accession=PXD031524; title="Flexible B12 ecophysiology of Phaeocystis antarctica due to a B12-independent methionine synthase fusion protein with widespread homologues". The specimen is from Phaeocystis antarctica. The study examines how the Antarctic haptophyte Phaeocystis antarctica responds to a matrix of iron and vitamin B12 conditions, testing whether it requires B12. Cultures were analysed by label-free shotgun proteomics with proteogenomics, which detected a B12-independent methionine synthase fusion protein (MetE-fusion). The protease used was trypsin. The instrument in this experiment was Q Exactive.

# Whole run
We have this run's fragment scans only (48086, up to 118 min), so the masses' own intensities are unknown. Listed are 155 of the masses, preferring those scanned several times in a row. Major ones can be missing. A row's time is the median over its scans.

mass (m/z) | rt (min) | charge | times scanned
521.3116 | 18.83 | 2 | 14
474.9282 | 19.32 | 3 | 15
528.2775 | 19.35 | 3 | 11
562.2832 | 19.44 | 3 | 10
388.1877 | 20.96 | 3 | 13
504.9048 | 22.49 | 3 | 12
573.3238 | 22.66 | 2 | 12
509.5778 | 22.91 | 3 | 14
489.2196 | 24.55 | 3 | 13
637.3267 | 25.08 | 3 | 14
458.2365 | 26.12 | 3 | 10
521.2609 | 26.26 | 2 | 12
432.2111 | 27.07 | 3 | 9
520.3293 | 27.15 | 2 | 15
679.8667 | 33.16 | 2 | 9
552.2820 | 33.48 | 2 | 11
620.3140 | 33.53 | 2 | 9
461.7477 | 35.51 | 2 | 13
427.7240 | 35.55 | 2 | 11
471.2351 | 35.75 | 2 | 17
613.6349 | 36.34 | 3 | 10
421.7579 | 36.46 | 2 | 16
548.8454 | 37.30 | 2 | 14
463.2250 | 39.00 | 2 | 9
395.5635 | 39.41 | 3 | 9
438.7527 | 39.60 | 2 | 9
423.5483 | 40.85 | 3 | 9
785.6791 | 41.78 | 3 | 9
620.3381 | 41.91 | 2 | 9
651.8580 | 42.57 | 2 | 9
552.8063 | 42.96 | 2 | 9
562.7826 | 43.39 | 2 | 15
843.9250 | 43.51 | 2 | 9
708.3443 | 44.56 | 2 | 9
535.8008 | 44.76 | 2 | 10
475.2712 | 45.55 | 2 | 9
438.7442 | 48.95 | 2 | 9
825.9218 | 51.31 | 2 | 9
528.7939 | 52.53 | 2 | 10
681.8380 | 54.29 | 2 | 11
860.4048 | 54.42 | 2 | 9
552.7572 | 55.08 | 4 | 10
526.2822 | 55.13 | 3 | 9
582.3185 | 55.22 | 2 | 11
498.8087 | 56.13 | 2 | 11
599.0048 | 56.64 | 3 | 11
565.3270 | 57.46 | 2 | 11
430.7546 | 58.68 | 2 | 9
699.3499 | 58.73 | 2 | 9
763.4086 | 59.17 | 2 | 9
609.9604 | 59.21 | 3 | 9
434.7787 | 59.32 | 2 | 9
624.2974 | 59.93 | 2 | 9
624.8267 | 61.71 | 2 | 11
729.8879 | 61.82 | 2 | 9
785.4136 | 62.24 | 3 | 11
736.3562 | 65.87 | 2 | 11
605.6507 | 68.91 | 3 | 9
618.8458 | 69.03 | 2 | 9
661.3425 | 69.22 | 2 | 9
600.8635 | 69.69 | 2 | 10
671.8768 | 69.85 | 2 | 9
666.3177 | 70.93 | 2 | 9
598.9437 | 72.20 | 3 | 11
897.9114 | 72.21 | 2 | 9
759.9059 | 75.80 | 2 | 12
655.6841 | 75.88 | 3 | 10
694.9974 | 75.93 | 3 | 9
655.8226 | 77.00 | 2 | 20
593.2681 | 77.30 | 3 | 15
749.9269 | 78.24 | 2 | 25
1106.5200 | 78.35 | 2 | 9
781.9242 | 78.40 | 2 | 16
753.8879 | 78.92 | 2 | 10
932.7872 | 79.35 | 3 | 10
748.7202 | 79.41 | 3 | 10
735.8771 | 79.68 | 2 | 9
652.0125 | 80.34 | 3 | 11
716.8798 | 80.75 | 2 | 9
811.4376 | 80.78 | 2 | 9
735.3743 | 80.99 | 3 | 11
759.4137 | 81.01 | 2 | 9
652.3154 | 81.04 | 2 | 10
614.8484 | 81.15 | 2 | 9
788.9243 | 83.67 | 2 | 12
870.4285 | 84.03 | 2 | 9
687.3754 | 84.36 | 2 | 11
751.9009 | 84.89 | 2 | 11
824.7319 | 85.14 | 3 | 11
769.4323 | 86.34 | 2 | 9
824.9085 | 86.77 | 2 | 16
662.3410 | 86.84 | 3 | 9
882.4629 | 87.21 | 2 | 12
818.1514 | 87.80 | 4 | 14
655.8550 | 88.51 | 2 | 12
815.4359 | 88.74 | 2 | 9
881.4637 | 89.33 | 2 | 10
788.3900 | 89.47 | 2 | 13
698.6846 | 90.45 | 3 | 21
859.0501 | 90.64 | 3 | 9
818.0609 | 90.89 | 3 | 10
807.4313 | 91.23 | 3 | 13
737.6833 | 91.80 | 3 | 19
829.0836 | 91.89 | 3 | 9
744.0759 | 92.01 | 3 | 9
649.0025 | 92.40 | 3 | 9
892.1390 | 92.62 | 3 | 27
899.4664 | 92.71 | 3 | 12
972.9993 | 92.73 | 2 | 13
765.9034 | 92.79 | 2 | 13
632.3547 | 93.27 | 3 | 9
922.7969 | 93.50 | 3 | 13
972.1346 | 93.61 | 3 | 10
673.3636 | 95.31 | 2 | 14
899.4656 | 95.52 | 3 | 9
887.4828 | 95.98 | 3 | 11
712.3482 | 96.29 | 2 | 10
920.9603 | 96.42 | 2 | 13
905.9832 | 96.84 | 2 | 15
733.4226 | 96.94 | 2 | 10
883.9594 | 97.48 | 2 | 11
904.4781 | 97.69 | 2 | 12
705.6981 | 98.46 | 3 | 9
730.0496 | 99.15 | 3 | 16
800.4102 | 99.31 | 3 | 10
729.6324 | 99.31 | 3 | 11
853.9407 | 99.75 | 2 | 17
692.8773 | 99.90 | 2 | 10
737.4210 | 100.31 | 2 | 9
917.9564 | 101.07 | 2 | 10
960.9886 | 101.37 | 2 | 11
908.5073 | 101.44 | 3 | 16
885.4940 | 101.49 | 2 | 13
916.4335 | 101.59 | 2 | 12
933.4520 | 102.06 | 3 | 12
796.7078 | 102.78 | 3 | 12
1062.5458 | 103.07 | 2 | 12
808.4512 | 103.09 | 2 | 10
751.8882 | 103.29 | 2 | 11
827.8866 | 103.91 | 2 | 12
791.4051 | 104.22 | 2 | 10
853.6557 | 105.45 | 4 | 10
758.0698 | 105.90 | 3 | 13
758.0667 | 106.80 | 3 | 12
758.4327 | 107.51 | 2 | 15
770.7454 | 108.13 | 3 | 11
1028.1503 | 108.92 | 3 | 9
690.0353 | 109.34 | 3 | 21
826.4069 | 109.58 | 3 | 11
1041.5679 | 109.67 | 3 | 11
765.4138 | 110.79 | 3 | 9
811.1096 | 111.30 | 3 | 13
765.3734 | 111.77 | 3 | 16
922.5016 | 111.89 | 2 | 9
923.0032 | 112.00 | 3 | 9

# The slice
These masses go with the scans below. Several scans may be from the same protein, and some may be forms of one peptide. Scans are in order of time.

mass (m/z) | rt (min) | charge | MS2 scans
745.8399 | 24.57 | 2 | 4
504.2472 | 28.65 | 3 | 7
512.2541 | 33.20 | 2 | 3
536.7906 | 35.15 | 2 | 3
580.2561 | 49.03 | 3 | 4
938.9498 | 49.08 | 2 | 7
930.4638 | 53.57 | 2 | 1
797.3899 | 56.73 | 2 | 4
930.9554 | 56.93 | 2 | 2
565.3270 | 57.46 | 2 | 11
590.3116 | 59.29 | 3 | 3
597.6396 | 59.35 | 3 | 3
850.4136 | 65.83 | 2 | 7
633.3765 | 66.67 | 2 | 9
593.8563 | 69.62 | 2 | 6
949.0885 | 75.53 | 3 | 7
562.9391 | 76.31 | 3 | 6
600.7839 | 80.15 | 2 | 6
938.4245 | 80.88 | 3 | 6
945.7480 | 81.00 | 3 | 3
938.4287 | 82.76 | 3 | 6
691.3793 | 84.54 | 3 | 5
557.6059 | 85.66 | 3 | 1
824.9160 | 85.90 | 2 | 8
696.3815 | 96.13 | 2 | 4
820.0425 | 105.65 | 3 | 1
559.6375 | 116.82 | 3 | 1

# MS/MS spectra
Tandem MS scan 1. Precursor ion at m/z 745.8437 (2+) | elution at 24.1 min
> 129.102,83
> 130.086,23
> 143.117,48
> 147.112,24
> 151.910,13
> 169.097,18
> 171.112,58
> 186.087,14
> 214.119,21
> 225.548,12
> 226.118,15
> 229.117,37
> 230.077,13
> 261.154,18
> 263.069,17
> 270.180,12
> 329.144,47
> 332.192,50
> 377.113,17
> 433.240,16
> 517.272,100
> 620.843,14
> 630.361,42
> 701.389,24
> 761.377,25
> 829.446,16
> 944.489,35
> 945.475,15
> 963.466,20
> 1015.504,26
Ions assigned: 147.112 (y1+ +K), 261.154 (y2+ +N), 332.192 (y3+ +A), 517.272 (y5+ +GQ), 630.361 (y6+ +L), 701.389 (y7+ +A), 829.446 (y8+ +Q), 944.489 (y9+ +D), 1015.504 (y10+ +A), 214.119 (b2+ +VN), 329.144 (b3+ +D), 129.102 (y1-H2O+), 130.086 (y1-NH3+), 143.117 (internal LG-CO), 171.112 (internal LG), 186.087 (internal GQ), 230.077 (internal ND), 263.069 (internal DM(+15.99)), 377.113 (internal NDM(+15.99))
Likeliest peptide: VNDM(+15.99)ADQALGQANK
Certainty: 0.90
Protein: Phospholipid scramblase (PANT1444_LOCUS12900, A0A7S0ETC3)

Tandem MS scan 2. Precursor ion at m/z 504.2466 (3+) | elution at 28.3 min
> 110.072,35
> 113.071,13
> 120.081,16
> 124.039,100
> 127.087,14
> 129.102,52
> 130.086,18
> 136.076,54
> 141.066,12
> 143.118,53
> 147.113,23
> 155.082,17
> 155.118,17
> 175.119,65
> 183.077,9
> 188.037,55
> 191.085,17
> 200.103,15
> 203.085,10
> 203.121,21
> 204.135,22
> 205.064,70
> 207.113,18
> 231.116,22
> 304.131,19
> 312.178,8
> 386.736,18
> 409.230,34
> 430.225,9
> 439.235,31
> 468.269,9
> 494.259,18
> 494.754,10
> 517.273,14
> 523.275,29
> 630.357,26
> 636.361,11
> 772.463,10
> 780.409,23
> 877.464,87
Ions assigned: 175.119 (y1+ +R), 312.178 (y2+ +H), 409.230 (y3+ +P), 523.275 (y4+ +N), 636.361 (y5+ +I), 780.409 (y7+ +GS), 877.464 (y8+ +P), 439.235 (y8++), 205.064 (b2+ +GM(+15.99)), 304.131 (b3+ +V), 494.259 (y9-H2O++), 494.754 (y9-NH3++), 141.066 (b2-CH4SO+), 127.087 (internal PG-CO), 155.082 (internal PG), 200.103 (internal AQ), 203.085 (internal MA), 203.121 (internal VM-CO), 231.116 (internal VM), 110.072 (imm(H))
Likeliest peptide: GM(+15.99)VMAQPGSINPHR
Certainty: 0.99
Protein: Elongation factor Tu (tufA, G9FI86)

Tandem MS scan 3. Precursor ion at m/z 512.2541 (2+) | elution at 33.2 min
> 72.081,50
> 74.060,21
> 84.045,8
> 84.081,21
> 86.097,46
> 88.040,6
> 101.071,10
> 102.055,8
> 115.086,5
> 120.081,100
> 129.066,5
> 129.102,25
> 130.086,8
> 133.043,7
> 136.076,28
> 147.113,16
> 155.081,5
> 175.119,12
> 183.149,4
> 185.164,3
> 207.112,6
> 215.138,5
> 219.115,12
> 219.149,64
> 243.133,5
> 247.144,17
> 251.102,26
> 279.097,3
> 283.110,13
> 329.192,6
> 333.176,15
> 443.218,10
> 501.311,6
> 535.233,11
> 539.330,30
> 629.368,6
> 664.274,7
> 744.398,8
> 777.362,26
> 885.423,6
Ions assigned: 147.113 (y1+ +K), 333.176 (y3+ +GE), 535.233 (y5+ +SD), 664.274 (y6+ +E), 777.362 (y7+ +L), 247.144 (b2+ +FV), 129.102 (y1-H2O+), 130.086 (y1-NH3+), 219.149 (a2+), 215.138 (internal LE-CO), 243.133 (internal LE), 72.081 (imm(V)), 84.045 (imm(E-H2O)), 84.081 (imm(K-NH3)), 86.097 (imm(L/I)), 88.040 (imm(D)), 102.055 (imm(E)), 120.081 (imm(F))
Likeliest peptide: FVLESDGEK
Certainty: 0.99
Protein: Chloroplast light harvesting protein (PANT1444_LOCUS8751, A0A7S0EKQ4)

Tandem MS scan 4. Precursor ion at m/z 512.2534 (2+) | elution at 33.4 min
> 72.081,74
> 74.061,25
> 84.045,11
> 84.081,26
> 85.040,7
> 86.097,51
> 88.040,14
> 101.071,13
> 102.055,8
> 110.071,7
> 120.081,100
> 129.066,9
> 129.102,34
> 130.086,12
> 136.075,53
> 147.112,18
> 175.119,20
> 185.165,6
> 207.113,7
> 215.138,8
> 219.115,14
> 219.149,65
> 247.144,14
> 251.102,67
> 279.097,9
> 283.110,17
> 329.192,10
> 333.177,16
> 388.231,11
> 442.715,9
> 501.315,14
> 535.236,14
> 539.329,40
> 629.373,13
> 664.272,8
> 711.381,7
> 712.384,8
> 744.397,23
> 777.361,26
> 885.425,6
Same precursor as scan 3 and at about the same time. The peaks in common include that scan's b2+, y1+, y3+, y5+, y6+ and y7+.
Ions assigned: 147.112 (y1+ +K), 333.177 (y3+ +GE), 535.236 (y5+ +SD), 664.272 (y6+ +E), 777.361 (y7+ +L), 247.144 (b2+ +FV), 129.102 (y1-H2O+), 130.086 (y1-NH3+), 219.149 (a2+), 72.081 (imm(V)), 84.045 (imm(E-H2O)), 84.081 (imm(K-NH3)), 86.097 (imm(L/I)), 88.040 (imm(D)), 102.055 (imm(E)), 120.081 (imm(F))
Likeliest peptide: FVLESDGEK
Certainty: 0.99
Protein: Chloroplast light harvesting protein (PANT1444_LOCUS8751, A0A7S0EKQ4)

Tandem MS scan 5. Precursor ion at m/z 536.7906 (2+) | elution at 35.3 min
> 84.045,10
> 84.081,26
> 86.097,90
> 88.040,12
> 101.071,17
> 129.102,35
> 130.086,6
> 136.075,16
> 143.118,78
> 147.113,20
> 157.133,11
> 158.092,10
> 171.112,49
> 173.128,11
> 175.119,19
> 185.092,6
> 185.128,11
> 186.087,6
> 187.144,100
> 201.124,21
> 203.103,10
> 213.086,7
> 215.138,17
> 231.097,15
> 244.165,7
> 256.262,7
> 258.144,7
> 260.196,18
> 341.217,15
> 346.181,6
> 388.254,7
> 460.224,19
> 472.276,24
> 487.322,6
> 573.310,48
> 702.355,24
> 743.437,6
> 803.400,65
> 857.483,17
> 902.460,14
Ions assigned: 175.119 (y1+ +R), 346.181 (y3+ +NG), 460.224 (y4+ +N), 573.310 (y5+ +I), 702.355 (y6+ +E), 803.400 (y7+ +T), 902.460 (y8+ +V), 171.112 (b2+ +GL), 158.092 (y1-NH3+), 143.118 (a2+), 173.128 (internal VT-CO), 201.124 (internal VT), 203.103 (internal TE-CO), 213.086 (internal TE-H2O), 231.097 (internal TE), 84.045 (imm(E-H2O)), 86.097 (imm(L/I))
Likeliest peptide: GLVTEINNGR
Certainty: 0.99
Protein: Chloroplast light harvesting protein (PANT1444_LOCUS8751, A0A7S0EKQ4)

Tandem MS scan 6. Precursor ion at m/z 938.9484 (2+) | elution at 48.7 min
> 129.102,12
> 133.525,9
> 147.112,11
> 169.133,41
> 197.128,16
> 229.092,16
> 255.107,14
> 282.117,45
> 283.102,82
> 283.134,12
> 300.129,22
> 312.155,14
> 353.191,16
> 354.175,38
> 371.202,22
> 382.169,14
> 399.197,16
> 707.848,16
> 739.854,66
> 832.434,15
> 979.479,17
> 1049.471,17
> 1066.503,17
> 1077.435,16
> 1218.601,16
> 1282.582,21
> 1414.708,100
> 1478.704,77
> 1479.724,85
Ions assigned: 147.112 (y1+ +K), 832.434 (y8+), 979.479 (y9+ +M(+15.99)), 1066.503 (y10+ +S), 1282.582 (y12+ +DT), 1478.704 (y14+ +PV), 739.854 (y14++), 300.129 (b4+), 399.197 (b5+ +V), 129.102 (y1-H2O+), 1049.471 (y10-NH3+), 1414.708 (y14-CH4SO+), 282.117 (b4-H2O+), 283.102 (b4-NH3+), 382.169 (b5-NH3+), 371.202 (a5+), 169.133 (internal VP-CO), 197.128 (internal VP), 229.092 (internal NGG), 312.155 (internal PVD)
Likeliest peptide: ANGGVPVDTSM(+15.99)TAEQ(+0.98)LAAK
Certainty: 0.80
Protein: Uncharacterized protein (PANT1444_LOCUS8361, A0A7S0HLR3), if the peptide is right

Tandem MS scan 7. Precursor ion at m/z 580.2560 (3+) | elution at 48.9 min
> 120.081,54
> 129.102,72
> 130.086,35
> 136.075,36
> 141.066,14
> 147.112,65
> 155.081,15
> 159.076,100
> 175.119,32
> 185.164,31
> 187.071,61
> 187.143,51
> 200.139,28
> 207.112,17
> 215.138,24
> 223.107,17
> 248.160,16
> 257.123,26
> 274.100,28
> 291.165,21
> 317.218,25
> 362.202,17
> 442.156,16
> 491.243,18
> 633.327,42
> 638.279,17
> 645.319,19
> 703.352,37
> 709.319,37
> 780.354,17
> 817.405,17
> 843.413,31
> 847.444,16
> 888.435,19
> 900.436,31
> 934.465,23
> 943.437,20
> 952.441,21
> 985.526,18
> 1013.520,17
Ions assigned: 147.112 (y1+ +K), 291.165 (y3+ +SG), 362.202 (y4+ +A), 491.243 (y5+ +E), 638.279 (y6+ +M(+15.99)), 709.319 (y7+ +A), 780.354 (y8+ +A), 952.441 (y10+ +AT), 187.071 (b2+ +DA), 274.100 (b3+ +S), 129.102 (y1-H2O+), 130.086 (y1-NH3+), 645.319 (y7-CH4SO+), 817.405 (y9-CH4SO+), 888.435 (y10-CH4SO+), 442.156 (b5-H2O+), 159.076 (a2+), 257.123 (internal AAN)
Likeliest peptide: DASDAANAAATAAM(+15.99)EASGK
Certainty: 0.99
Protein: Uncharacterized protein (PANT1444_LOCUS8361, A0A7S0HLR3)

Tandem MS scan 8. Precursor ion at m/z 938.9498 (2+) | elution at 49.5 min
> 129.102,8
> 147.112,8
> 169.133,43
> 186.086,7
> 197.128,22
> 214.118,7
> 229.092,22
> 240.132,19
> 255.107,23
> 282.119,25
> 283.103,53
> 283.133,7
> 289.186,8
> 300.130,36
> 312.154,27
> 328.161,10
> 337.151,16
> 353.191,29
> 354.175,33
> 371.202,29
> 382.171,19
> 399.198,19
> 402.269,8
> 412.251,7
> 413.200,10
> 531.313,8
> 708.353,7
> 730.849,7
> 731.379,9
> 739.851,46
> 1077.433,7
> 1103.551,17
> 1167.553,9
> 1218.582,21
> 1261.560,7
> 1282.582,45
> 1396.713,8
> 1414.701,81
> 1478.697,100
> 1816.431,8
Ions assigned: 147.112 (y1+ +K), 289.186 (y3+ +AA), 402.269 (y4+ +L), 531.313 (y5+ +Q(+0.98)), 1167.553 (y11+), 1282.582 (y12+ +D), 1478.697 (y14+ +PV), 739.851 (y14++), 186.086 (b2+ +AN), 300.130 (b4+ +GG), 399.198 (b5+ +V), 129.102 (y1-H2O+), 1103.551 (y11-CH4SO+), 1218.582 (y12-CH4SO+), 1414.701 (y14-CH4SO+), 730.849 (y14-H2O++), 282.119 (b4-H2O+), 283.103 (b4-NH3+), 382.171 (b5-NH3+), 371.202 (a5+), 169.133 (internal VP-CO), 197.128 (internal VP), 214.118 (internal GGV), 229.092 (internal NGG), 312.154 (internal PVD), 328.161 (internal NGGV), 413.200 (internal PVDT)
Likeliest peptide: ANGGVPVDTSM(+15.99)TAEQ(+0.98)LAAK
Certainty: 0.98
Protein: Uncharacterized protein (PANT1444_LOCUS8361, A0A7S0HLR3)

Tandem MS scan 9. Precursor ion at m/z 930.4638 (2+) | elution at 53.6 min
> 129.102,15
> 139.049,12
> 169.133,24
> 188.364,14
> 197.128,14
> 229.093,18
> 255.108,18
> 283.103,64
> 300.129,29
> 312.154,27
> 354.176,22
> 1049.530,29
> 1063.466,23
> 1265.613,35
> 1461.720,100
Against scan 8, this peptide measures about 16.97 Da lighter. The peaks in common include scan 8's b4+. Moved by the same mass: that scan's y12+ to 1265.613, y14+ to 1461.720.
Ions assigned: 1049.530 (y10+), 1265.613 (y12+ +DT), 1461.720 (y14+ +PV), 300.129 (b4+), 129.102 (y1-H2O+), 283.103 (b4-NH3+), 169.133 (internal VP-CO), 197.128 (internal VP), 229.093 (internal NGG), 312.154 (internal PVD)
Likeliest peptide: ANGGVPVDTSMTAEQLAAK
Certainty: 0.60
Protein: Uncharacterized protein (PANT1444_LOCUS8361, A0A7S0HLR3), if the peptide is right

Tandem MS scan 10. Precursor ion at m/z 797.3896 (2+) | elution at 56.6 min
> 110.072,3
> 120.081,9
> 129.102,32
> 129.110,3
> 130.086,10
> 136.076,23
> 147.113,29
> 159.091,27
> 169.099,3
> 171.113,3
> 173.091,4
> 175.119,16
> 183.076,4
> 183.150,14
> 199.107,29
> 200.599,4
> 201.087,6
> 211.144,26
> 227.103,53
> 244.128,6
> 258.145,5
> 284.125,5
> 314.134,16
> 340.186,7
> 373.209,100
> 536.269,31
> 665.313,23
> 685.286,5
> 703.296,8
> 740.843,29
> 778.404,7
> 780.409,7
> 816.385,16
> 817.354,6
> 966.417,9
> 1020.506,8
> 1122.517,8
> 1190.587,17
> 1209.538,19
Ions assigned: 147.113 (y1+ +K), 373.209 (y3+ +PE), 536.269 (y4+ +Y), 665.313 (y5+ +E), 778.404 (y6+ +I), 740.843 (y12++), 211.144 (b2+ +LP), 340.186 (b3+ +E), 703.296 (b6+ +SM(+15.99)E), 816.385 (b7+ +L), 129.102 (y1-H2O+), 130.086 (y1-NH3+), 258.145 (y2-H2O+), 1190.587 (y10-CH4SO+), 685.286 (b6-H2O+), 183.150 (a2+), 199.107 (internal PE-CO), 227.103 (internal PE), 314.134 (internal PES), 136.076 (imm(Y))
Likeliest peptide: LPESM(+15.99)ELIEYPEK
Certainty: 0.99
Protein: RRM domain-containing protein (PANT1444_LOCUS9692, A0A7S0EJT3)

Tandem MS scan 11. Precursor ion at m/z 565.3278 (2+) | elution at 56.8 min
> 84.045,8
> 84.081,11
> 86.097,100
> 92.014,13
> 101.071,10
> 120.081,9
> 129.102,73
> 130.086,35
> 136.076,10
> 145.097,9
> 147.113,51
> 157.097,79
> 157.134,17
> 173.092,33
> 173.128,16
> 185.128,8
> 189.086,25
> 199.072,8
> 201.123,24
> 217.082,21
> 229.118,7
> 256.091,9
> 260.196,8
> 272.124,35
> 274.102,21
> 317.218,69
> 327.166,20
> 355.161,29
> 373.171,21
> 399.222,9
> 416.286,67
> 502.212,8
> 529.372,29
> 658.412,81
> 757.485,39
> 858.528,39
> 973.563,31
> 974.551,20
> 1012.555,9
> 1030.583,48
Ions assigned: 147.113 (y1+ +K), 260.196 (y2+ +L), 317.218 (y3+ +G), 416.286 (y4+ +V), 529.372 (y5+ +I), 658.412 (y6+ +E), 757.485 (y7+ +V), 858.528 (y8+ +T), 973.563 (y9+ +D), 1030.583 (y10+ +G), 157.097 (b2+ +VG), 272.124 (b3+ +D), 373.171 (b4+ +T), 130.086 (y1-NH3+), 355.161 (b4-H2O+), 129.102 (a2+), 173.128 (internal TV-CO), 189.086 (internal DT-CO), 199.072 (internal DT-H2O), 201.123 (internal TV), 217.082 (internal DT), 229.118 (internal VE), 256.091 (internal GDT-H2O), 274.102 (internal GDT), 399.222 (internal EIVG), 84.045 (imm(E-H2O)), 84.081 (imm(K-NH3)), 86.097 (imm(L/I))
Likeliest peptide: VGDTVEIVGLK
Certainty: 0.99
Protein: Elongation factor Tu (tufA, G9FI86)

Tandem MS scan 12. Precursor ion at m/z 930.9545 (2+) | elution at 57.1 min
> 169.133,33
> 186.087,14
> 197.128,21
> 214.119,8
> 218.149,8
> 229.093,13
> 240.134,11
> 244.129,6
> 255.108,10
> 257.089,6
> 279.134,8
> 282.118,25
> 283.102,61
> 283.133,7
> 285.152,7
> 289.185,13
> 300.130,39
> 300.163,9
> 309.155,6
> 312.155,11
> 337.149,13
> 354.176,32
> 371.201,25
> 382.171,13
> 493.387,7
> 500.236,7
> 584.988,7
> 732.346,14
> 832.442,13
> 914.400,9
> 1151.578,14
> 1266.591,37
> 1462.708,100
Relative to scan 8, the neutral mass is about 15.99 Da lighter. The peaks in common include scan 8's b2+, b4+ and y3+. Shifted by that mass: scan 8's y12+ to 1266.591, y14+ to 1462.708.
Ions assigned: 218.149 (y2+ +AK), 289.185 (y3+ +A), 832.442 (y8+), 1266.591 (y12+), 1462.708 (y14+ +PV), 186.087 (b2+ +AN), 300.130 (b4+ +GG), 282.118 (b4-H2O+), 283.102 (b4-NH3+), 382.171 (b5-NH3+), 169.133 (internal VP-CO), 197.128 (internal VP), 214.119 (internal GGV), 229.093 (internal NGG), 312.155 (internal PVD), 500.236 (internal PVDTS)
Likeliest peptide: ANGGVPVDTSMTAEQ(+0.98)LAAK
Certainty: 0.80
Protein: Uncharacterized protein (PANT1444_LOCUS8361, A0A7S0HLR3), if the peptide is right

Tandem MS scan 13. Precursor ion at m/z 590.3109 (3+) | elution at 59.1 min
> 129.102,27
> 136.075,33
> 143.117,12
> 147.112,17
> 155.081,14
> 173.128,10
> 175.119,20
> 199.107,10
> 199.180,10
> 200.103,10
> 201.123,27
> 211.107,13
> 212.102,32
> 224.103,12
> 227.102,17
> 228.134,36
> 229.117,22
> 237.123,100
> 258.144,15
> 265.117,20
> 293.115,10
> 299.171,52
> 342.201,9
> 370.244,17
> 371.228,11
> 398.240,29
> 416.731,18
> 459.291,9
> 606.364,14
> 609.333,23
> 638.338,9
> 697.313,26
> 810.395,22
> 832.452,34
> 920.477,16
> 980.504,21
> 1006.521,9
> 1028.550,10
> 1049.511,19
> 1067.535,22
Ions assigned: 147.112 (y1+ +K), 459.291 (y4+ +AQL), 606.364 (y5+ +F), 832.452 (y7+ +PE), 416.731 (y7++), 1006.521 (y9+ +SS), 228.134 (b2+ +VQ), 299.171 (b3+ +A), 398.240 (b4+ +V), 609.333 (b6+ +PN), 129.102 (y1-H2O+), 370.244 (y3-H2O+), 371.228 (y3-NH3+), 211.107 (b2-NH3+)
Likeliest peptide: VQAVPNPGSSPEFAQLK
Certainty: 0.99
Protein: Chloroplast light harvesting protein (PANT1444_LOCUS8751, A0A7S0EKQ4)

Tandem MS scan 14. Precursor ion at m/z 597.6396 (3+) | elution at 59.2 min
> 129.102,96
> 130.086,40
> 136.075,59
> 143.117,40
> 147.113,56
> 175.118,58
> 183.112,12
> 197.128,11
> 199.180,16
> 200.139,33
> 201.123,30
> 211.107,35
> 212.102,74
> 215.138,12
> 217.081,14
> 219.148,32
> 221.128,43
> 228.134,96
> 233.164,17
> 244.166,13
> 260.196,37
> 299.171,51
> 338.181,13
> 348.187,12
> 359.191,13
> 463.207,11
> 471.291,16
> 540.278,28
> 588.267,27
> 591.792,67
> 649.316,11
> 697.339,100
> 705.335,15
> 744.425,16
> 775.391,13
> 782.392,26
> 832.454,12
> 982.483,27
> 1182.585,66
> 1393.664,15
Ions assigned: 147.113 (y1+ +K), 260.196 (y2+ +L), 1182.585 (y11+), 591.792 (y11++), 1393.664 (y13+ +PN), 697.339 (y13++), 782.392 (y15++ +AV), 228.134 (b2+ +VQ), 299.171 (b3+ +A), 129.102 (y1-H2O+), 130.086 (y1-NH3+), 211.107 (b2-NH3+), 200.139 (a2+), 197.128 (internal VP), 212.102 (internal PN)
Likeliest peptide: VQAVPNPGSSPEFAQLK with a sodium ion in place of a proton (+21.982 Da) (unlocalised)
Certainty: 0.40
Protein: Chloroplast light harvesting protein (PANT1444_LOCUS8751, A0A7S0EKQ4), if the peptide is right

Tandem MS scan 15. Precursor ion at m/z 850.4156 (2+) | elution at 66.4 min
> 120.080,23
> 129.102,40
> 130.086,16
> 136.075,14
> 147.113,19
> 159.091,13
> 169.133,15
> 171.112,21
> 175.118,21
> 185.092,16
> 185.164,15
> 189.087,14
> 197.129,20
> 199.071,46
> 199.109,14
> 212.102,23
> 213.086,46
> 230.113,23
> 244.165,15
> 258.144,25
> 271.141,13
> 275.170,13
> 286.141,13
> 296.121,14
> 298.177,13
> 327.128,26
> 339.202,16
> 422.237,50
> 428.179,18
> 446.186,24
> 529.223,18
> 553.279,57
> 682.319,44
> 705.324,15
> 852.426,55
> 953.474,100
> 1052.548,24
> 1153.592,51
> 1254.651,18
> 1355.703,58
Ions assigned: 147.113 (y1+ +K), 275.170 (y2+ +Q), 422.237 (y3+ +F), 553.279 (y4+ +M), 682.319 (y5+ +E), 852.426 (y7+ +GI), 953.474 (y8+ +T), 1052.548 (y9+ +V), 1153.592 (y10+ +T), 1254.651 (y11+ +T), 1355.703 (y12+ +T), 446.186 (b4+), 129.102 (y1-H2O+), 130.086 (y1-NH3+), 258.144 (y2-NH3+), 199.071 (b2-H2O+), 327.128 (b3-H2O+), 428.179 (b4-H2O+), 529.223 (b5-H2O+), 189.087 (a2+), 171.112 (internal GI), 212.102 (internal TQ-H2O), 230.113 (internal TQ), 120.080 (imm(F))
Likeliest peptide: DTQTTTVTGIEMFQK
Certainty: 0.99
Protein: Elongation factor Tu (tufA, G9FI86)

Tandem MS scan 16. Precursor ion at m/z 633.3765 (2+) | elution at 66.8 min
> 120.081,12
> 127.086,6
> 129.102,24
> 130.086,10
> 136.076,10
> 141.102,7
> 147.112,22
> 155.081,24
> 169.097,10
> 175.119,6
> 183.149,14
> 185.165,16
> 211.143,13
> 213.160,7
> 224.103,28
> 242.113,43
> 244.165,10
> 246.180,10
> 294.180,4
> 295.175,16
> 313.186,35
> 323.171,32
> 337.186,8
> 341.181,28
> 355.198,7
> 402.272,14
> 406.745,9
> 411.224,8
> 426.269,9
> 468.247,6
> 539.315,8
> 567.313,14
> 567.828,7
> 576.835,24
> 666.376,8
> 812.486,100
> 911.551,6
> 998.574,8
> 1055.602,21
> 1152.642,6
Ions assigned: 147.112 (y1+ +K), 246.180 (y2+ +V), 402.272 (y4+ +GV), 812.486 (y8+), 406.745 (y8++), 911.551 (y9+ +V), 998.574 (y10+ +S), 1055.602 (y11+ +G), 1152.642 (y12+ +P), 576.835 (y12++), 211.143 (b2+ +IP), 355.198 (b4+ +GS), 129.102 (y1-H2O+), 130.086 (y1-NH3+), 567.828 (y12-H2O++), 337.186 (b4-H2O+), 183.149 (a2+), 127.086 (internal PG-CO), 141.102 (internal PA-CO), 155.081 (internal PG), 169.097 (internal PA), 224.103 (internal PGS-H2O), 242.113 (internal PGS), 341.181 (internal PGSV), 411.224 (internal PALE), 468.247 (internal PALEG), 567.313 (internal PALEGV)
Likeliest peptide: IPGSVPALEGVVK
Certainty: 0.99
Protein: Chloroplast light harvesting protein (PANT1444_LOCUS8751, A0A7S0EKQ4)

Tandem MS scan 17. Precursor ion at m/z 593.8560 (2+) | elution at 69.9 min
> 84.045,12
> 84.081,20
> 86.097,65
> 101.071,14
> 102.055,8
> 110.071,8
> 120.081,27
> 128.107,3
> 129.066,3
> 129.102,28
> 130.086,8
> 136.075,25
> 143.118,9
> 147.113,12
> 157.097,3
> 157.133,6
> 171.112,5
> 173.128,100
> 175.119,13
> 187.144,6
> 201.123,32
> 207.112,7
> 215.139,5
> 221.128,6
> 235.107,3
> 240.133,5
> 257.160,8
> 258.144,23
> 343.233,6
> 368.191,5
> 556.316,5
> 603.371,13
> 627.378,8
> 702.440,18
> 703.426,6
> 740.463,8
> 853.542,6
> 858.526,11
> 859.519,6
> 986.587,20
Ions assigned: 603.371 (y5+), 702.440 (y6+ +V), 858.526 (y8+ +GV), 986.587 (y10+ +GA), 201.123 (b2+ +TV), 258.144 (b3+ +G), 240.133 (b3-H2O+), 368.191 (b5-H2O+), 173.128 (a2+), 101.071 (internal GA-CO), 129.066 (internal GA), 129.102 (internal VG-CO), 157.097 (internal VG), 343.233 (internal VSK(+28.03)), 86.097 (imm(L/I))
Likeliest peptide: TVGAGVVSK(+28.03)ILD
Certainty: 0.35
Protein: Elongation factor Tu (tufA, G9FI86), if the peptide is right

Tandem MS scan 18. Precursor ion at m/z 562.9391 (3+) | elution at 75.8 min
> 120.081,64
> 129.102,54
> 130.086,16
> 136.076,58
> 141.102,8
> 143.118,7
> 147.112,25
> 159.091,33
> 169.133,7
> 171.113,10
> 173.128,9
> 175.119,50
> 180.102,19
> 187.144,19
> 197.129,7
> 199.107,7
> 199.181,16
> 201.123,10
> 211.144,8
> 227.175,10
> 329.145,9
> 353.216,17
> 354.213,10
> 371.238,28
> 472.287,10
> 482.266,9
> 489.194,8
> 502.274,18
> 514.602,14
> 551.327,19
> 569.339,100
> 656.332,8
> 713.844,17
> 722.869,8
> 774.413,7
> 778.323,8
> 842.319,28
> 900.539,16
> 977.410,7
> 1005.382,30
Ions assigned: 175.119 (y1+ +R), 371.238 (y3+ +PV), 472.287 (y4+ +T), 569.339 (y5+ +P), 656.332 (y11++), 713.844 (y12++ +D), 842.319 (b7+), 1005.382 (b8+ +Y), 354.213 (y3-NH3+), 551.327 (y5-H2O+), 197.129 (b2-CH4SO+), 778.323 (b7-CH4SO+), 171.113 (internal PT-CO), 173.128 (internal SI-CO), 199.107 (internal PT), 201.123 (internal SI), 211.144 (internal IP), 136.076 (imm(Y))
Likeliest peptide: LM(+15.99)DSIDEYIPTPVR plus a sodium ion in place of a proton (+21.982 Da), site not determined
Certainty: 0.90
Protein: Elongation factor Tu (tufA, G9FI86)

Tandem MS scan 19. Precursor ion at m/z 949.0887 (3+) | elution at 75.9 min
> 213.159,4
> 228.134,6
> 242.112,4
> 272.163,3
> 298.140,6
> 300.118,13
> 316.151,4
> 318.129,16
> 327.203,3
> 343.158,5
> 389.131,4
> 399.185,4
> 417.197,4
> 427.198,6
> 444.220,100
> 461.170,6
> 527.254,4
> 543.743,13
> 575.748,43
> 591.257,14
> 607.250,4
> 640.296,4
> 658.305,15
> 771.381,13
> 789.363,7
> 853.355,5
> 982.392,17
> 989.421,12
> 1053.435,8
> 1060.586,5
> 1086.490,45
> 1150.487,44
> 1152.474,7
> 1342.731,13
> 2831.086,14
Ions assigned: 444.220 (y4+), 591.257 (y5+ +M(+15.99)), 853.355 (y7+ +M(+31.99)V), 982.392 (y8+ +E), 1053.435 (y9+ +A), 1150.487 (y10+ +P), 575.748 (y10++), 318.129 (b3+ +TTD), 417.197 (b4+ +V), 427.198 (y4-NH3+), 527.254 (y5-CH4SO+), 1086.490 (y10-CH4SO+), 300.118 (b3-H2O+), 399.185 (b4-H2O+), 658.305 (b7-H2O+), 771.381 (b8-H2O+), 213.159 (internal IV), 228.134 (internal VQ), 242.112 (internal GSP), 272.163 (internal GTI), 298.140 (internal PAE), 316.151 (internal TDV), 389.131 (internal TGDD), 461.170 (internal PAEM(+31.99))
Likeliest peptide: TTDVTGTIVQFTGDDGSPAEM(+31.99)VM(+15.99)PGDR
Certainty: 0.40
Protein: Elongation factor Tu (tufA, G9FI86), if the peptide is right

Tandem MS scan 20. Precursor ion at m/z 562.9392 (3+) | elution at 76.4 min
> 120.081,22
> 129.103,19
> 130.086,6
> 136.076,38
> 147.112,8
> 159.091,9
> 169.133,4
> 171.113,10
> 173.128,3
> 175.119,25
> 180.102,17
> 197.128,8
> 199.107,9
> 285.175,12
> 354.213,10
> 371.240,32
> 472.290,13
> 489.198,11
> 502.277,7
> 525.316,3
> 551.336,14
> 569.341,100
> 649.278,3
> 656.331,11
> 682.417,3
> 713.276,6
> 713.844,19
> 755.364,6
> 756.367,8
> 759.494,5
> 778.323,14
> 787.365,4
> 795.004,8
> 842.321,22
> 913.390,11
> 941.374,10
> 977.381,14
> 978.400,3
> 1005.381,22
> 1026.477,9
The same precursor as scan 18. A modification may sit on another residue here, which would move the fragments between the two sites. The peaks in common include scan 18's b7+, b8+, y1+, y3+, y4+, y5+, y11++ and y12++.
Ions assigned: 175.119 (y1+ +R), 371.240 (y3+ +PV), 472.290 (y4+ +T), 569.341 (y5+ +P), 285.175 (y5++), 682.417 (y6+ +I), 656.331 (y11++), 713.844 (y12++ +D), 787.365 (y13++ +M(+15.99)), 842.321 (b7+), 1005.381 (b8+ +Y), 354.213 (y3-NH3+), 755.364 (y13-CH4SO++), 197.128 (b2-CH4SO+), 778.323 (b7-CH4SO+), 171.113 (internal PT-CO), 199.107 (internal PT), 136.076 (imm(Y))
Likeliest peptide: LM(+15.99)DSIDEYIPTPVR and a sodium ion in place of a proton (+21.982 Da), position not fixed by the fragments
Certainty: 0.90
Protein: Elongation factor Tu (tufA, G9FI86)

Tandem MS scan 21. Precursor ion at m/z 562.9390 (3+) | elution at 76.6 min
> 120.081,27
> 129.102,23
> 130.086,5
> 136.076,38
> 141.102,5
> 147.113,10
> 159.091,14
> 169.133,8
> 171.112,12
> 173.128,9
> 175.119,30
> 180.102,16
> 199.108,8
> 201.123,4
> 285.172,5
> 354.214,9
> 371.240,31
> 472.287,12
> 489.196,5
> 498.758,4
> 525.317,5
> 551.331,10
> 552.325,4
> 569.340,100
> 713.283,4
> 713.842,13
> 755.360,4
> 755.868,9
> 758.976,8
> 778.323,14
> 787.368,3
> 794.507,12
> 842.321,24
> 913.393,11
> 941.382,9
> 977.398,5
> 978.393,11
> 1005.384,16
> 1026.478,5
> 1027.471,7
The same precursor as scan 18. A modification may sit on another residue here, which would move the fragments between the two sites. The peaks in common include that scan's b7+, b8+, y1+, y3+, y4+, y5+ and y12++.
Ions assigned: 175.119 (y1+ +R), 371.240 (y3+ +PV), 472.287 (y4+ +T), 569.340 (y5+ +P), 285.172 (y5++), 498.758 (y8++ +E(+21.98)YI), 713.842 (y12++), 787.368 (y13++ +M(+15.99)), 842.321 (b7+), 1005.384 (b8+ +Y), 354.214 (y3-NH3+), 551.331 (y5-H2O+), 755.360 (y13-CH4SO++), 778.323 (b7-CH4SO+), 941.382 (b8-CH4SO+), 171.112 (internal PT-CO), 173.128 (internal SI-CO), 199.108 (internal PT), 201.123 (internal SI), 136.076 (imm(Y))
Likeliest peptide: LM(+15.99)DSIDEYIPTPVR + a sodium ion in place of a proton (+21.982 Da) (site open)
Certainty: 0.90
Protein: Elongation factor Tu (tufA, G9FI86)

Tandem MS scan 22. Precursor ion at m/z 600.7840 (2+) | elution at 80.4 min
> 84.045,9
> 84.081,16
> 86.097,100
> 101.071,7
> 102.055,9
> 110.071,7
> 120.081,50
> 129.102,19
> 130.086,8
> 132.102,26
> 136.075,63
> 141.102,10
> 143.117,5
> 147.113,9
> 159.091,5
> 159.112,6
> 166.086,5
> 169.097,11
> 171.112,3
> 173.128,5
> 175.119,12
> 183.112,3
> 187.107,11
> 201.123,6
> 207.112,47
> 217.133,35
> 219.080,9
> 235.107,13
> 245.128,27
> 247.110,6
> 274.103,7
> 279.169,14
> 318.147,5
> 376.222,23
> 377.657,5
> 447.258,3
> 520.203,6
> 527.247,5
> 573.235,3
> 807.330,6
Ions assigned: 132.102 (y1+ +L), 279.169 (y2+ +F), 376.222 (y3+ +P), 447.258 (y4+ +A), 235.107 (b2+ +AY), 807.330 (b8-H2O+), 207.112 (a2+), 141.102 (internal AP-CO), 169.097 (internal AP), 217.133 (internal PF-CO), 219.080 (internal M(+15.99)A), 245.128 (internal PF), 247.110 (internal VM(+15.99)), 274.103 (internal SGE), 318.147 (internal VM(+15.99)A), 84.045 (imm(E-H2O)), 86.097 (imm(L/I)), 102.055 (imm(E)), 120.081 (imm(F)), 136.075 (imm(Y))
Likeliest peptide: AYSGEVM(+15.99)APFL
Certainty: 0.99
Protein: Chloroplast light harvesting protein (PANT1444_LOCUS8751, A0A7S0EKQ4)

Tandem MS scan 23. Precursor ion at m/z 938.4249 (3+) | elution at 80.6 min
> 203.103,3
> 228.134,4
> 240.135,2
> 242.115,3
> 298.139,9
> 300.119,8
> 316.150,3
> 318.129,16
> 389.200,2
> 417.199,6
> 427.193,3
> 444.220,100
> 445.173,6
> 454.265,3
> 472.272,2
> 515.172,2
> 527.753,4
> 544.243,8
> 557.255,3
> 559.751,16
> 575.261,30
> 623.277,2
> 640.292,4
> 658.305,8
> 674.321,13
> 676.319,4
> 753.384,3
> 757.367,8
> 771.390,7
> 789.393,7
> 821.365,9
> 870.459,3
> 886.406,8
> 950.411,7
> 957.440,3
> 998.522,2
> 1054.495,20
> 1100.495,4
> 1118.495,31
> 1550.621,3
Ions assigned: 444.220 (y4+), 674.321 (y6+ +VM), 821.365 (y7+ +M(+15.99)), 950.411 (y8+ +E), 1118.495 (y10+ +PA), 559.751 (y10++), 203.103 (b2+ +TT), 318.129 (b3+ +D), 417.199 (b4+ +V), 575.261 (b6+ +TG), 676.319 (b7+ +T), 789.393 (b8+ +I), 427.193 (y4-NH3+), 757.367 (y7-CH4SO+), 886.406 (y8-CH4SO+), 957.440 (y9-CH4SO+), 1054.495 (y10-CH4SO+), 1100.495 (y10-H2O+), 527.753 (y10-CH4SO++), 623.277 (y12-NH3++), 300.119 (b3-H2O+), 557.255 (b6-H2O+), 658.305 (b7-H2O+), 771.390 (b8-H2O+), 870.459 (b9-H2O+), 998.522 (b10-H2O+), 389.200 (a4+), 228.134 (internal VQ), 242.115 (internal GSP), 298.139 (internal PAE), 316.150 (internal TDV), 445.173 (internal PAEM(+15.99)), 544.243 (internal PAEM(+15.99)V)
Likeliest peptide: TTDVTGTIVQFTGDDGSPAEM(+15.99)VMPGDR
Certainty: 0.90
Protein: Elongation factor Tu (tufA, G9FI86)

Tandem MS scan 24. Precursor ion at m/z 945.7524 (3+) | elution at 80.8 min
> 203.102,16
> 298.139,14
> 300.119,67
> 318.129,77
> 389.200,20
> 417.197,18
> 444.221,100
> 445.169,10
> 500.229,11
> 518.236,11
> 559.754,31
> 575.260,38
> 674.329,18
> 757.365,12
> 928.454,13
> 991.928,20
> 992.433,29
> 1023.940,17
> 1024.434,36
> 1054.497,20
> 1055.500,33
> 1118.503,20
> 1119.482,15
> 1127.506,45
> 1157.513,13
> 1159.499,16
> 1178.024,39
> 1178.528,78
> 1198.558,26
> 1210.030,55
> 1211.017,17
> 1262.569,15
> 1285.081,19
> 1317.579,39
Ions assigned: 444.221 (y4+), 674.329 (y6+ +VM), 1118.503 (y10+), 559.754 (y10++), 1262.569 (y12+ +GS), 1023.940 (y19++), 1159.499 (y22++ +GTI), 1210.030 (y23++ +T), 203.102 (b2+ +TT), 318.129 (b3+ +D), 417.197 (b4+ +V), 518.236 (b5+ +T), 575.260 (b6+ +G), 757.365 (y7-CH4SO+), 1054.497 (y10-CH4SO+), 1198.558 (y12-CH4SO+), 991.928 (y19-CH4SO++), 1127.506 (y22-CH4SO++), 1178.024 (y23-CH4SO++), 300.119 (b3-H2O+), 500.229 (b5-H2O+), 389.200 (a4+), 298.139 (internal PAE), 992.433 (y19-CH4SO++ isotope), 1024.434 (y19++ isotope), 1178.528 (y23-CH4SO++ isotope)
Likeliest peptide: TTDVTGTIVQFTGDDGSPAEM(+15.99)VMPGDR, carrying a sodium ion in place of a proton (+21.982 Da) at an undetermined site
Certainty: 0.40
Protein: Elongation factor Tu (tufA, G9FI86), if the peptide is right

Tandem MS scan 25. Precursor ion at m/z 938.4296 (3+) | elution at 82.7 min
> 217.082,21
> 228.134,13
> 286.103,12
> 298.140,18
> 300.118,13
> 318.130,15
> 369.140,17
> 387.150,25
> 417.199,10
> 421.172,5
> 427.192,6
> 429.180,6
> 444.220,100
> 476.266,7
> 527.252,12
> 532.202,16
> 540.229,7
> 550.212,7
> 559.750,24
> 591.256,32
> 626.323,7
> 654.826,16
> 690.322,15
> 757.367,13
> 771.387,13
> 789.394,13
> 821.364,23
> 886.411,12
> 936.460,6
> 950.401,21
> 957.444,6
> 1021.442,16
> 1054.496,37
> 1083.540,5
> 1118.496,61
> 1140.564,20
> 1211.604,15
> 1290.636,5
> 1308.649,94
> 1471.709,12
The same precursor as scan 23, but 2 min later. A modification may sit on another residue here, which would move the fragments between the two sites. Shared peaks include scan 23's b3+, b4+, b8+, y4+, y7+, y8+, y10+ and y10++.
Ions assigned: 444.220 (y4+), 591.256 (y5+ +M(+15.99)), 690.322 (y6+ +V), 821.364 (y7+ +M), 950.401 (y8+ +E), 1021.442 (y9+ +A), 1118.496 (y10+ +P), 559.750 (y10++), 318.130 (b3+ +TTD), 417.199 (b4+ +V), 789.394 (b8+), 427.192 (y4-NH3+), 626.323 (y6-CH4SO+), 757.367 (y7-CH4SO+), 886.411 (y8-CH4SO+), 957.444 (y9-CH4SO+), 1054.496 (y10-CH4SO+), 300.118 (b3-H2O+), 771.387 (b8-H2O+), 228.134 (internal VQ), 298.140 (internal PAE), 421.172 (internal FTGD), 429.180 (internal PAEM)
Likeliest peptide: TTDVTGTIVQFTGDDGSPAEMVM(+15.99)PGDR
Certainty: 0.90
Protein: Elongation factor Tu (tufA, G9FI86)
Probable co-eluting peptide: TDSTYPAGFMDTISIEK (2+, m/z 938.43): 217.082 (b2+), 1083.540 (y9+), 1140.564 (y10+), 1211.604 (y11+), 1308.649 (y12+), 1471.709 (y13+)

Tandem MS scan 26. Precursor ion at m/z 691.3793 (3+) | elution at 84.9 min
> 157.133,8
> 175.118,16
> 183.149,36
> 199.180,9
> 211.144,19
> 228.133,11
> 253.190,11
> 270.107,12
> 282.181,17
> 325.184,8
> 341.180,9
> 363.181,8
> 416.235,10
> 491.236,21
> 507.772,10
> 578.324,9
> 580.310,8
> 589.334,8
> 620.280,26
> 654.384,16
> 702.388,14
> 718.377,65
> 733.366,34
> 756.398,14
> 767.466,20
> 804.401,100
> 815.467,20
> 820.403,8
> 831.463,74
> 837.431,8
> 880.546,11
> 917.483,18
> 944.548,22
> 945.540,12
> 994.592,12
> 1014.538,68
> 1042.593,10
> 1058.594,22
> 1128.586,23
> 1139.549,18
Ions assigned: 175.118 (y1+ +R), 363.181 (y3+ +GM), 491.236 (y4+ +Q), 620.280 (y5+ +E), 733.366 (y6+ +I), 804.401 (y7+ +A), 917.483 (y8+ +I), 1014.538 (y9+ +P), 507.772 (y9++), 1128.586 (y10+ +N), 589.334 (b5+), 718.377 (b6+ +E), 831.463 (b7+ +L), 416.235 (b7++), 944.548 (b8+ +I), 1058.594 (b9+ +N), 578.324 (b10++ +P), 253.190 (b2-NH3+), 654.384 (b6-CH4SO+), 767.466 (b7-CH4SO+), 880.546 (b8-CH4SO+), 994.592 (b9-CH4SO+), 183.149 (internal PI-CO), 211.144 (internal PI), 228.133 (internal IN), 282.181 (internal PIA), 325.184 (internal INP)
Likeliest peptide: IK(+28.03)M(+15.99)TAELINPIAIEQGMR
Certainty: 0.85
Protein: Elongation factor Tu (tufA, G9FI86)

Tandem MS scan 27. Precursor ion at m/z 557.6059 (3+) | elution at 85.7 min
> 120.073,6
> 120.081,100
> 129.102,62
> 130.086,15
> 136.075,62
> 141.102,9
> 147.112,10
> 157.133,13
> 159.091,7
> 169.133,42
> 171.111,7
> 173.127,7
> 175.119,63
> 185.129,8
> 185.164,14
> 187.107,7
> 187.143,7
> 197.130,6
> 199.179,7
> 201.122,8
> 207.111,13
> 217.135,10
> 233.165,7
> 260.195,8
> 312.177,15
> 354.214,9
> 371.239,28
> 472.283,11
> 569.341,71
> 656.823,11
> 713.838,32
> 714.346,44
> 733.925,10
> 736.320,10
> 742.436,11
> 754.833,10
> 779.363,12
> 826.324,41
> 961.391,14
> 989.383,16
Relative to scan 21, this peptide measures about 16.00 Da lighter. The peaks in common include that scan's y1+, y3+, y4+, y5+ and y12++. Moved by the same mass, divided by the ion's charge: that scan's b7+ to 826.324, b8+ to 989.383, y13++ to 779.363.
Ions assigned: 175.119 (y1+ +R), 371.239 (y3+ +PV), 472.283 (y4+ +T), 569.341 (y5+ +P), 713.838 (y12++), 779.363 (y13++ +M), 826.324 (b7+), 989.383 (b8+ +Y), 354.214 (y3-NH3+), 217.135 (a2+), 961.391 (a8+), 169.133 (internal PV-CO), 173.127 (internal SI-CO), 197.130 (internal PV), 201.122 (internal SI), 136.075 (imm(Y)), 714.346 (y12++ isotope)
Likeliest peptide: LMDSIDEYIPTPVR + a sodium ion in place of a proton (+21.982 Da) (site open)
Certainty: 0.90
Protein: Elongation factor Tu (tufA, G9FI86)

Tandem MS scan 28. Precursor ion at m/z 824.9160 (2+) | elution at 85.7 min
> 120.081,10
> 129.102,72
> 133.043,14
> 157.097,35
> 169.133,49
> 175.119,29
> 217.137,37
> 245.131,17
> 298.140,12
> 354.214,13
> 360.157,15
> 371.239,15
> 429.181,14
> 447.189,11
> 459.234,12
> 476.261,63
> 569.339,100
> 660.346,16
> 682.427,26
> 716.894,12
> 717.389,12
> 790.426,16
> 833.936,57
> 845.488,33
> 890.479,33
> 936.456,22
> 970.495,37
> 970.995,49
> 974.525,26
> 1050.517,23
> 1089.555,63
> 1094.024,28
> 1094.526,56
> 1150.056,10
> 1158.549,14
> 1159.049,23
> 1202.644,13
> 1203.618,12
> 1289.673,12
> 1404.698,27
Against scan 27, this peptide measures about 21.98 Da lighter. Recurring here: scan 27's y1+, y3+ and y5+.
Ions assigned: 175.119 (y1+ +R), 371.239 (y3+ +PV), 569.339 (y5+ +PT), 682.427 (y6+ +I), 845.488 (y7+ +Y), 974.525 (y8+ +E), 1089.555 (y9+ +D), 1202.644 (y10+ +I), 1289.673 (y11+ +S), 1404.698 (y12+ +D), 245.131 (b2+ +LM), 360.157 (b3+ +D), 447.189 (b4+ +S), 354.214 (y3-NH3+), 429.181 (b4-H2O+), 217.137 (a2+)
Likeliest peptide: LMDSIDEYIPTPVR
Certainty: 0.99
Protein: Elongation factor Tu (tufA, G9FI86)

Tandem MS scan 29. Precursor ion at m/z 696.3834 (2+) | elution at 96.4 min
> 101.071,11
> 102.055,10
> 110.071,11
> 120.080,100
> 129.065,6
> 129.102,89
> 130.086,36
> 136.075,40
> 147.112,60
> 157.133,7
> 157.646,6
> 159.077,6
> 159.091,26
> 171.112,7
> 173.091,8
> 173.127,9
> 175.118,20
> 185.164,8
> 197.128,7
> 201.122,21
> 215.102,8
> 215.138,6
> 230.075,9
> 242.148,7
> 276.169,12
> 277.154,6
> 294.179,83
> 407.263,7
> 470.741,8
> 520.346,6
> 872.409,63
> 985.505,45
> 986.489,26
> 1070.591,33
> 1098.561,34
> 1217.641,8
Ions assigned: 147.112 (y1+ +K), 294.179 (y2+ +F), 407.263 (y3+ +I), 520.346 (y4+ +L), 872.409 (b7+), 129.102 (y1-H2O+), 130.086 (y1-NH3+), 276.169 (y2-H2O+), 277.154 (y2-NH3+), 159.077 (a2+), 215.102 (internal VD), 102.055 (imm(E)), 120.080 (imm(F)), 159.091 (imm(W))
Likeliest peptide: GEDK(+42.05)WVDLIFK
Certainty: 0.35
Protein: Elongation factor Tu (tufA, G9FI86), if the peptide is right

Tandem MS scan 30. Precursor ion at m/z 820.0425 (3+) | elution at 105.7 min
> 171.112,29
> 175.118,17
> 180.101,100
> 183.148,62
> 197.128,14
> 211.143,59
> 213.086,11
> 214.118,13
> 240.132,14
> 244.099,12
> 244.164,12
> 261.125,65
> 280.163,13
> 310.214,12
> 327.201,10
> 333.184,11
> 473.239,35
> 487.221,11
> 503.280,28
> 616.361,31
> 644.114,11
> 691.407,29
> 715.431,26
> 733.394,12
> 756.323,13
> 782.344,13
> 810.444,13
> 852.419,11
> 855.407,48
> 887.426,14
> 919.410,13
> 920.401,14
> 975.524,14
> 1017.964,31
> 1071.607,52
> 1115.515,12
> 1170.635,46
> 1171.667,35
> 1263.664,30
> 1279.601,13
Ions assigned: none
Likeliest peptide: no peptide assigned

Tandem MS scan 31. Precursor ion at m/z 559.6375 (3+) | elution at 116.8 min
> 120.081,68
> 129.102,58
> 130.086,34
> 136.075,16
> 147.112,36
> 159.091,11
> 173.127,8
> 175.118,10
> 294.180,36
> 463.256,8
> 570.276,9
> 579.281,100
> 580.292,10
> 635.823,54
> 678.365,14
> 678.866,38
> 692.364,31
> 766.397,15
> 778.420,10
Ions assigned: 147.112 (y1+ +K), 294.180 (y2+ +F), 579.281 (b9++), 635.823 (b10++ +L), 692.364 (b11++ +I), 129.102 (y1-H2O+), 130.086 (y1-NH3+), 570.276 (b9-H2O++), 120.081 (imm(F)), 159.091 (imm(W))
Likeliest peptide: ERGEDK(+42.05)WVDLIFK
Certainty: 0.35
Protein: Elongation factor Tu (tufA, G9FI86), if the peptide is right

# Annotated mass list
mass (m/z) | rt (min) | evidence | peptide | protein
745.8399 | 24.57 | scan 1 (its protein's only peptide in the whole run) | VNDM(+15.99)ADQALGQANK | Phospholipid scramblase (A0A7S0ETC3) (rests on one peptide)
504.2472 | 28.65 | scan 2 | GM(+15.99)VMAQPGSINPHR | tufA
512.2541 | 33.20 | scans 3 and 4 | FVLESDGEK | Chloroplast light harvesting protein (A0A7S0EKQ4)
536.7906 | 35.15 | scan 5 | GLVTEINNGR | Chloroplast light harvesting protein (A0A7S0EKQ4)
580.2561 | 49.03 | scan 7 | DASDAANAAATAAM(+15.99)EASGK | Uncharacterized protein (A0A7S0HLR3)
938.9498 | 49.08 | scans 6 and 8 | ANGGVPVDTSM(+15.99)TAEQ(+0.98)LAAK | Uncharacterized protein (A0A7S0HLR3)
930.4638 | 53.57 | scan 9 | ANGGVPVDTSMTAEQLAAK (uncertain) | Uncharacterized protein (A0A7S0HLR3), if the peptide is right
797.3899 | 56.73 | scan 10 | LPESM(+15.99)ELIEYPEK | RRM domain-containing protein (A0A7S0EJT3)
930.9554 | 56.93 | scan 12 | ANGGVPVDTSMTAEQ(+0.98)LAAK (uncertain) | Uncharacterized protein (A0A7S0HLR3), if the peptide is right
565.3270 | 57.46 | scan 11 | VGDTVEIVGLK | tufA
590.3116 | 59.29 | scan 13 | VQAVPNPGSSPEFAQLK | Chloroplast light harvesting protein (A0A7S0EKQ4)
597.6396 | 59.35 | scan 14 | VQAVPNPGSSPEFAQLK + a sodium ion in place of a proton (+21.982 Da) (site open) (only a guess) | Chloroplast light harvesting protein (A0A7S0EKQ4), if the peptide is right
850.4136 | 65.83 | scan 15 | DTQTTTVTGIEMFQK | tufA
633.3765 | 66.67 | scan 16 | IPGSVPALEGVVK | Chloroplast light harvesting protein (A0A7S0EKQ4)
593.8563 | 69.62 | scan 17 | TVGAGVVSK(+28.03)ILD (only a guess) | tufA, if the peptide is right
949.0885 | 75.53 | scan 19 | TTDVTGTIVQFTGDDGSPAEM(+31.99)VM(+15.99)PGDR (only a guess) | tufA, if the peptide is right
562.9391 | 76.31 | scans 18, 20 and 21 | LM(+15.99)DSIDEYIPTPVR and a sodium ion in place of a proton (+21.982 Da), position not fixed by the fragments | tufA
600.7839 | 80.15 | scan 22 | AYSGEVM(+15.99)APFL | Chloroplast light harvesting protein (A0A7S0EKQ4)
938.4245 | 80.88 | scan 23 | TTDVTGTIVQFTGDDGSPAEM(+15.99)VMPGDR | tufA
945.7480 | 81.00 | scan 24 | TTDVTGTIVQFTGDDGSPAEM(+15.99)VMPGDR + a sodium ion in place of a proton (+21.982 Da) (site open) (only a guess) | tufA, if the peptide is right
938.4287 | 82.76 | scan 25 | TTDVTGTIVQFTGDDGSPAEMVM(+15.99)PGDR | tufA
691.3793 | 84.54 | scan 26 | IK(+28.03)M(+15.99)TAELINPIAIEQGMR | tufA
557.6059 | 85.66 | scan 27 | LMDSIDEYIPTPVR with a sodium ion in place of a proton (+21.982 Da) (unlocalised) | tufA
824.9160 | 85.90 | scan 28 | LMDSIDEYIPTPVR | tufA
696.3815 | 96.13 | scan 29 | GEDK(+42.05)WVDLIFK (only a guess) | tufA, if the peptide is right
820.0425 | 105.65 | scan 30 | no label | -
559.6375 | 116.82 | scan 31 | ERGEDK(+42.05)WVDLIFK (only a guess) | tufA, if the peptide is right

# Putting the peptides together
- Scans 2, 11, 15, 18, 20, 21, 23, 25, 26, 27 and 28: 6 peptides of Elongation factor Tu (tufA, G9FI86). These scans cover residues 202-215, 249-274, 300-313 and 345-389 of its 409 residues. Scans 17, 19, 24, 29 and 31 may belong here too.
- Scans 3, 4, 5, 13, 16 and 22: 5 peptides of Chloroplast light harvesting protein (PANT1444_LOCUS8751, A0A7S0EKQ4). These scans cover residues 41-57, 168-176, 233-242 and 257-280 of its 280 residues. Scan 14 may belong here too.
- Scans 7 and 8: 2 peptides of Uncharacterized protein (PANT1444_LOCUS8361, A0A7S0HLR3). These scans cover residues 124-142 and 162-180 of its 196 residues. Scans 6, 9 and 12 may belong here too.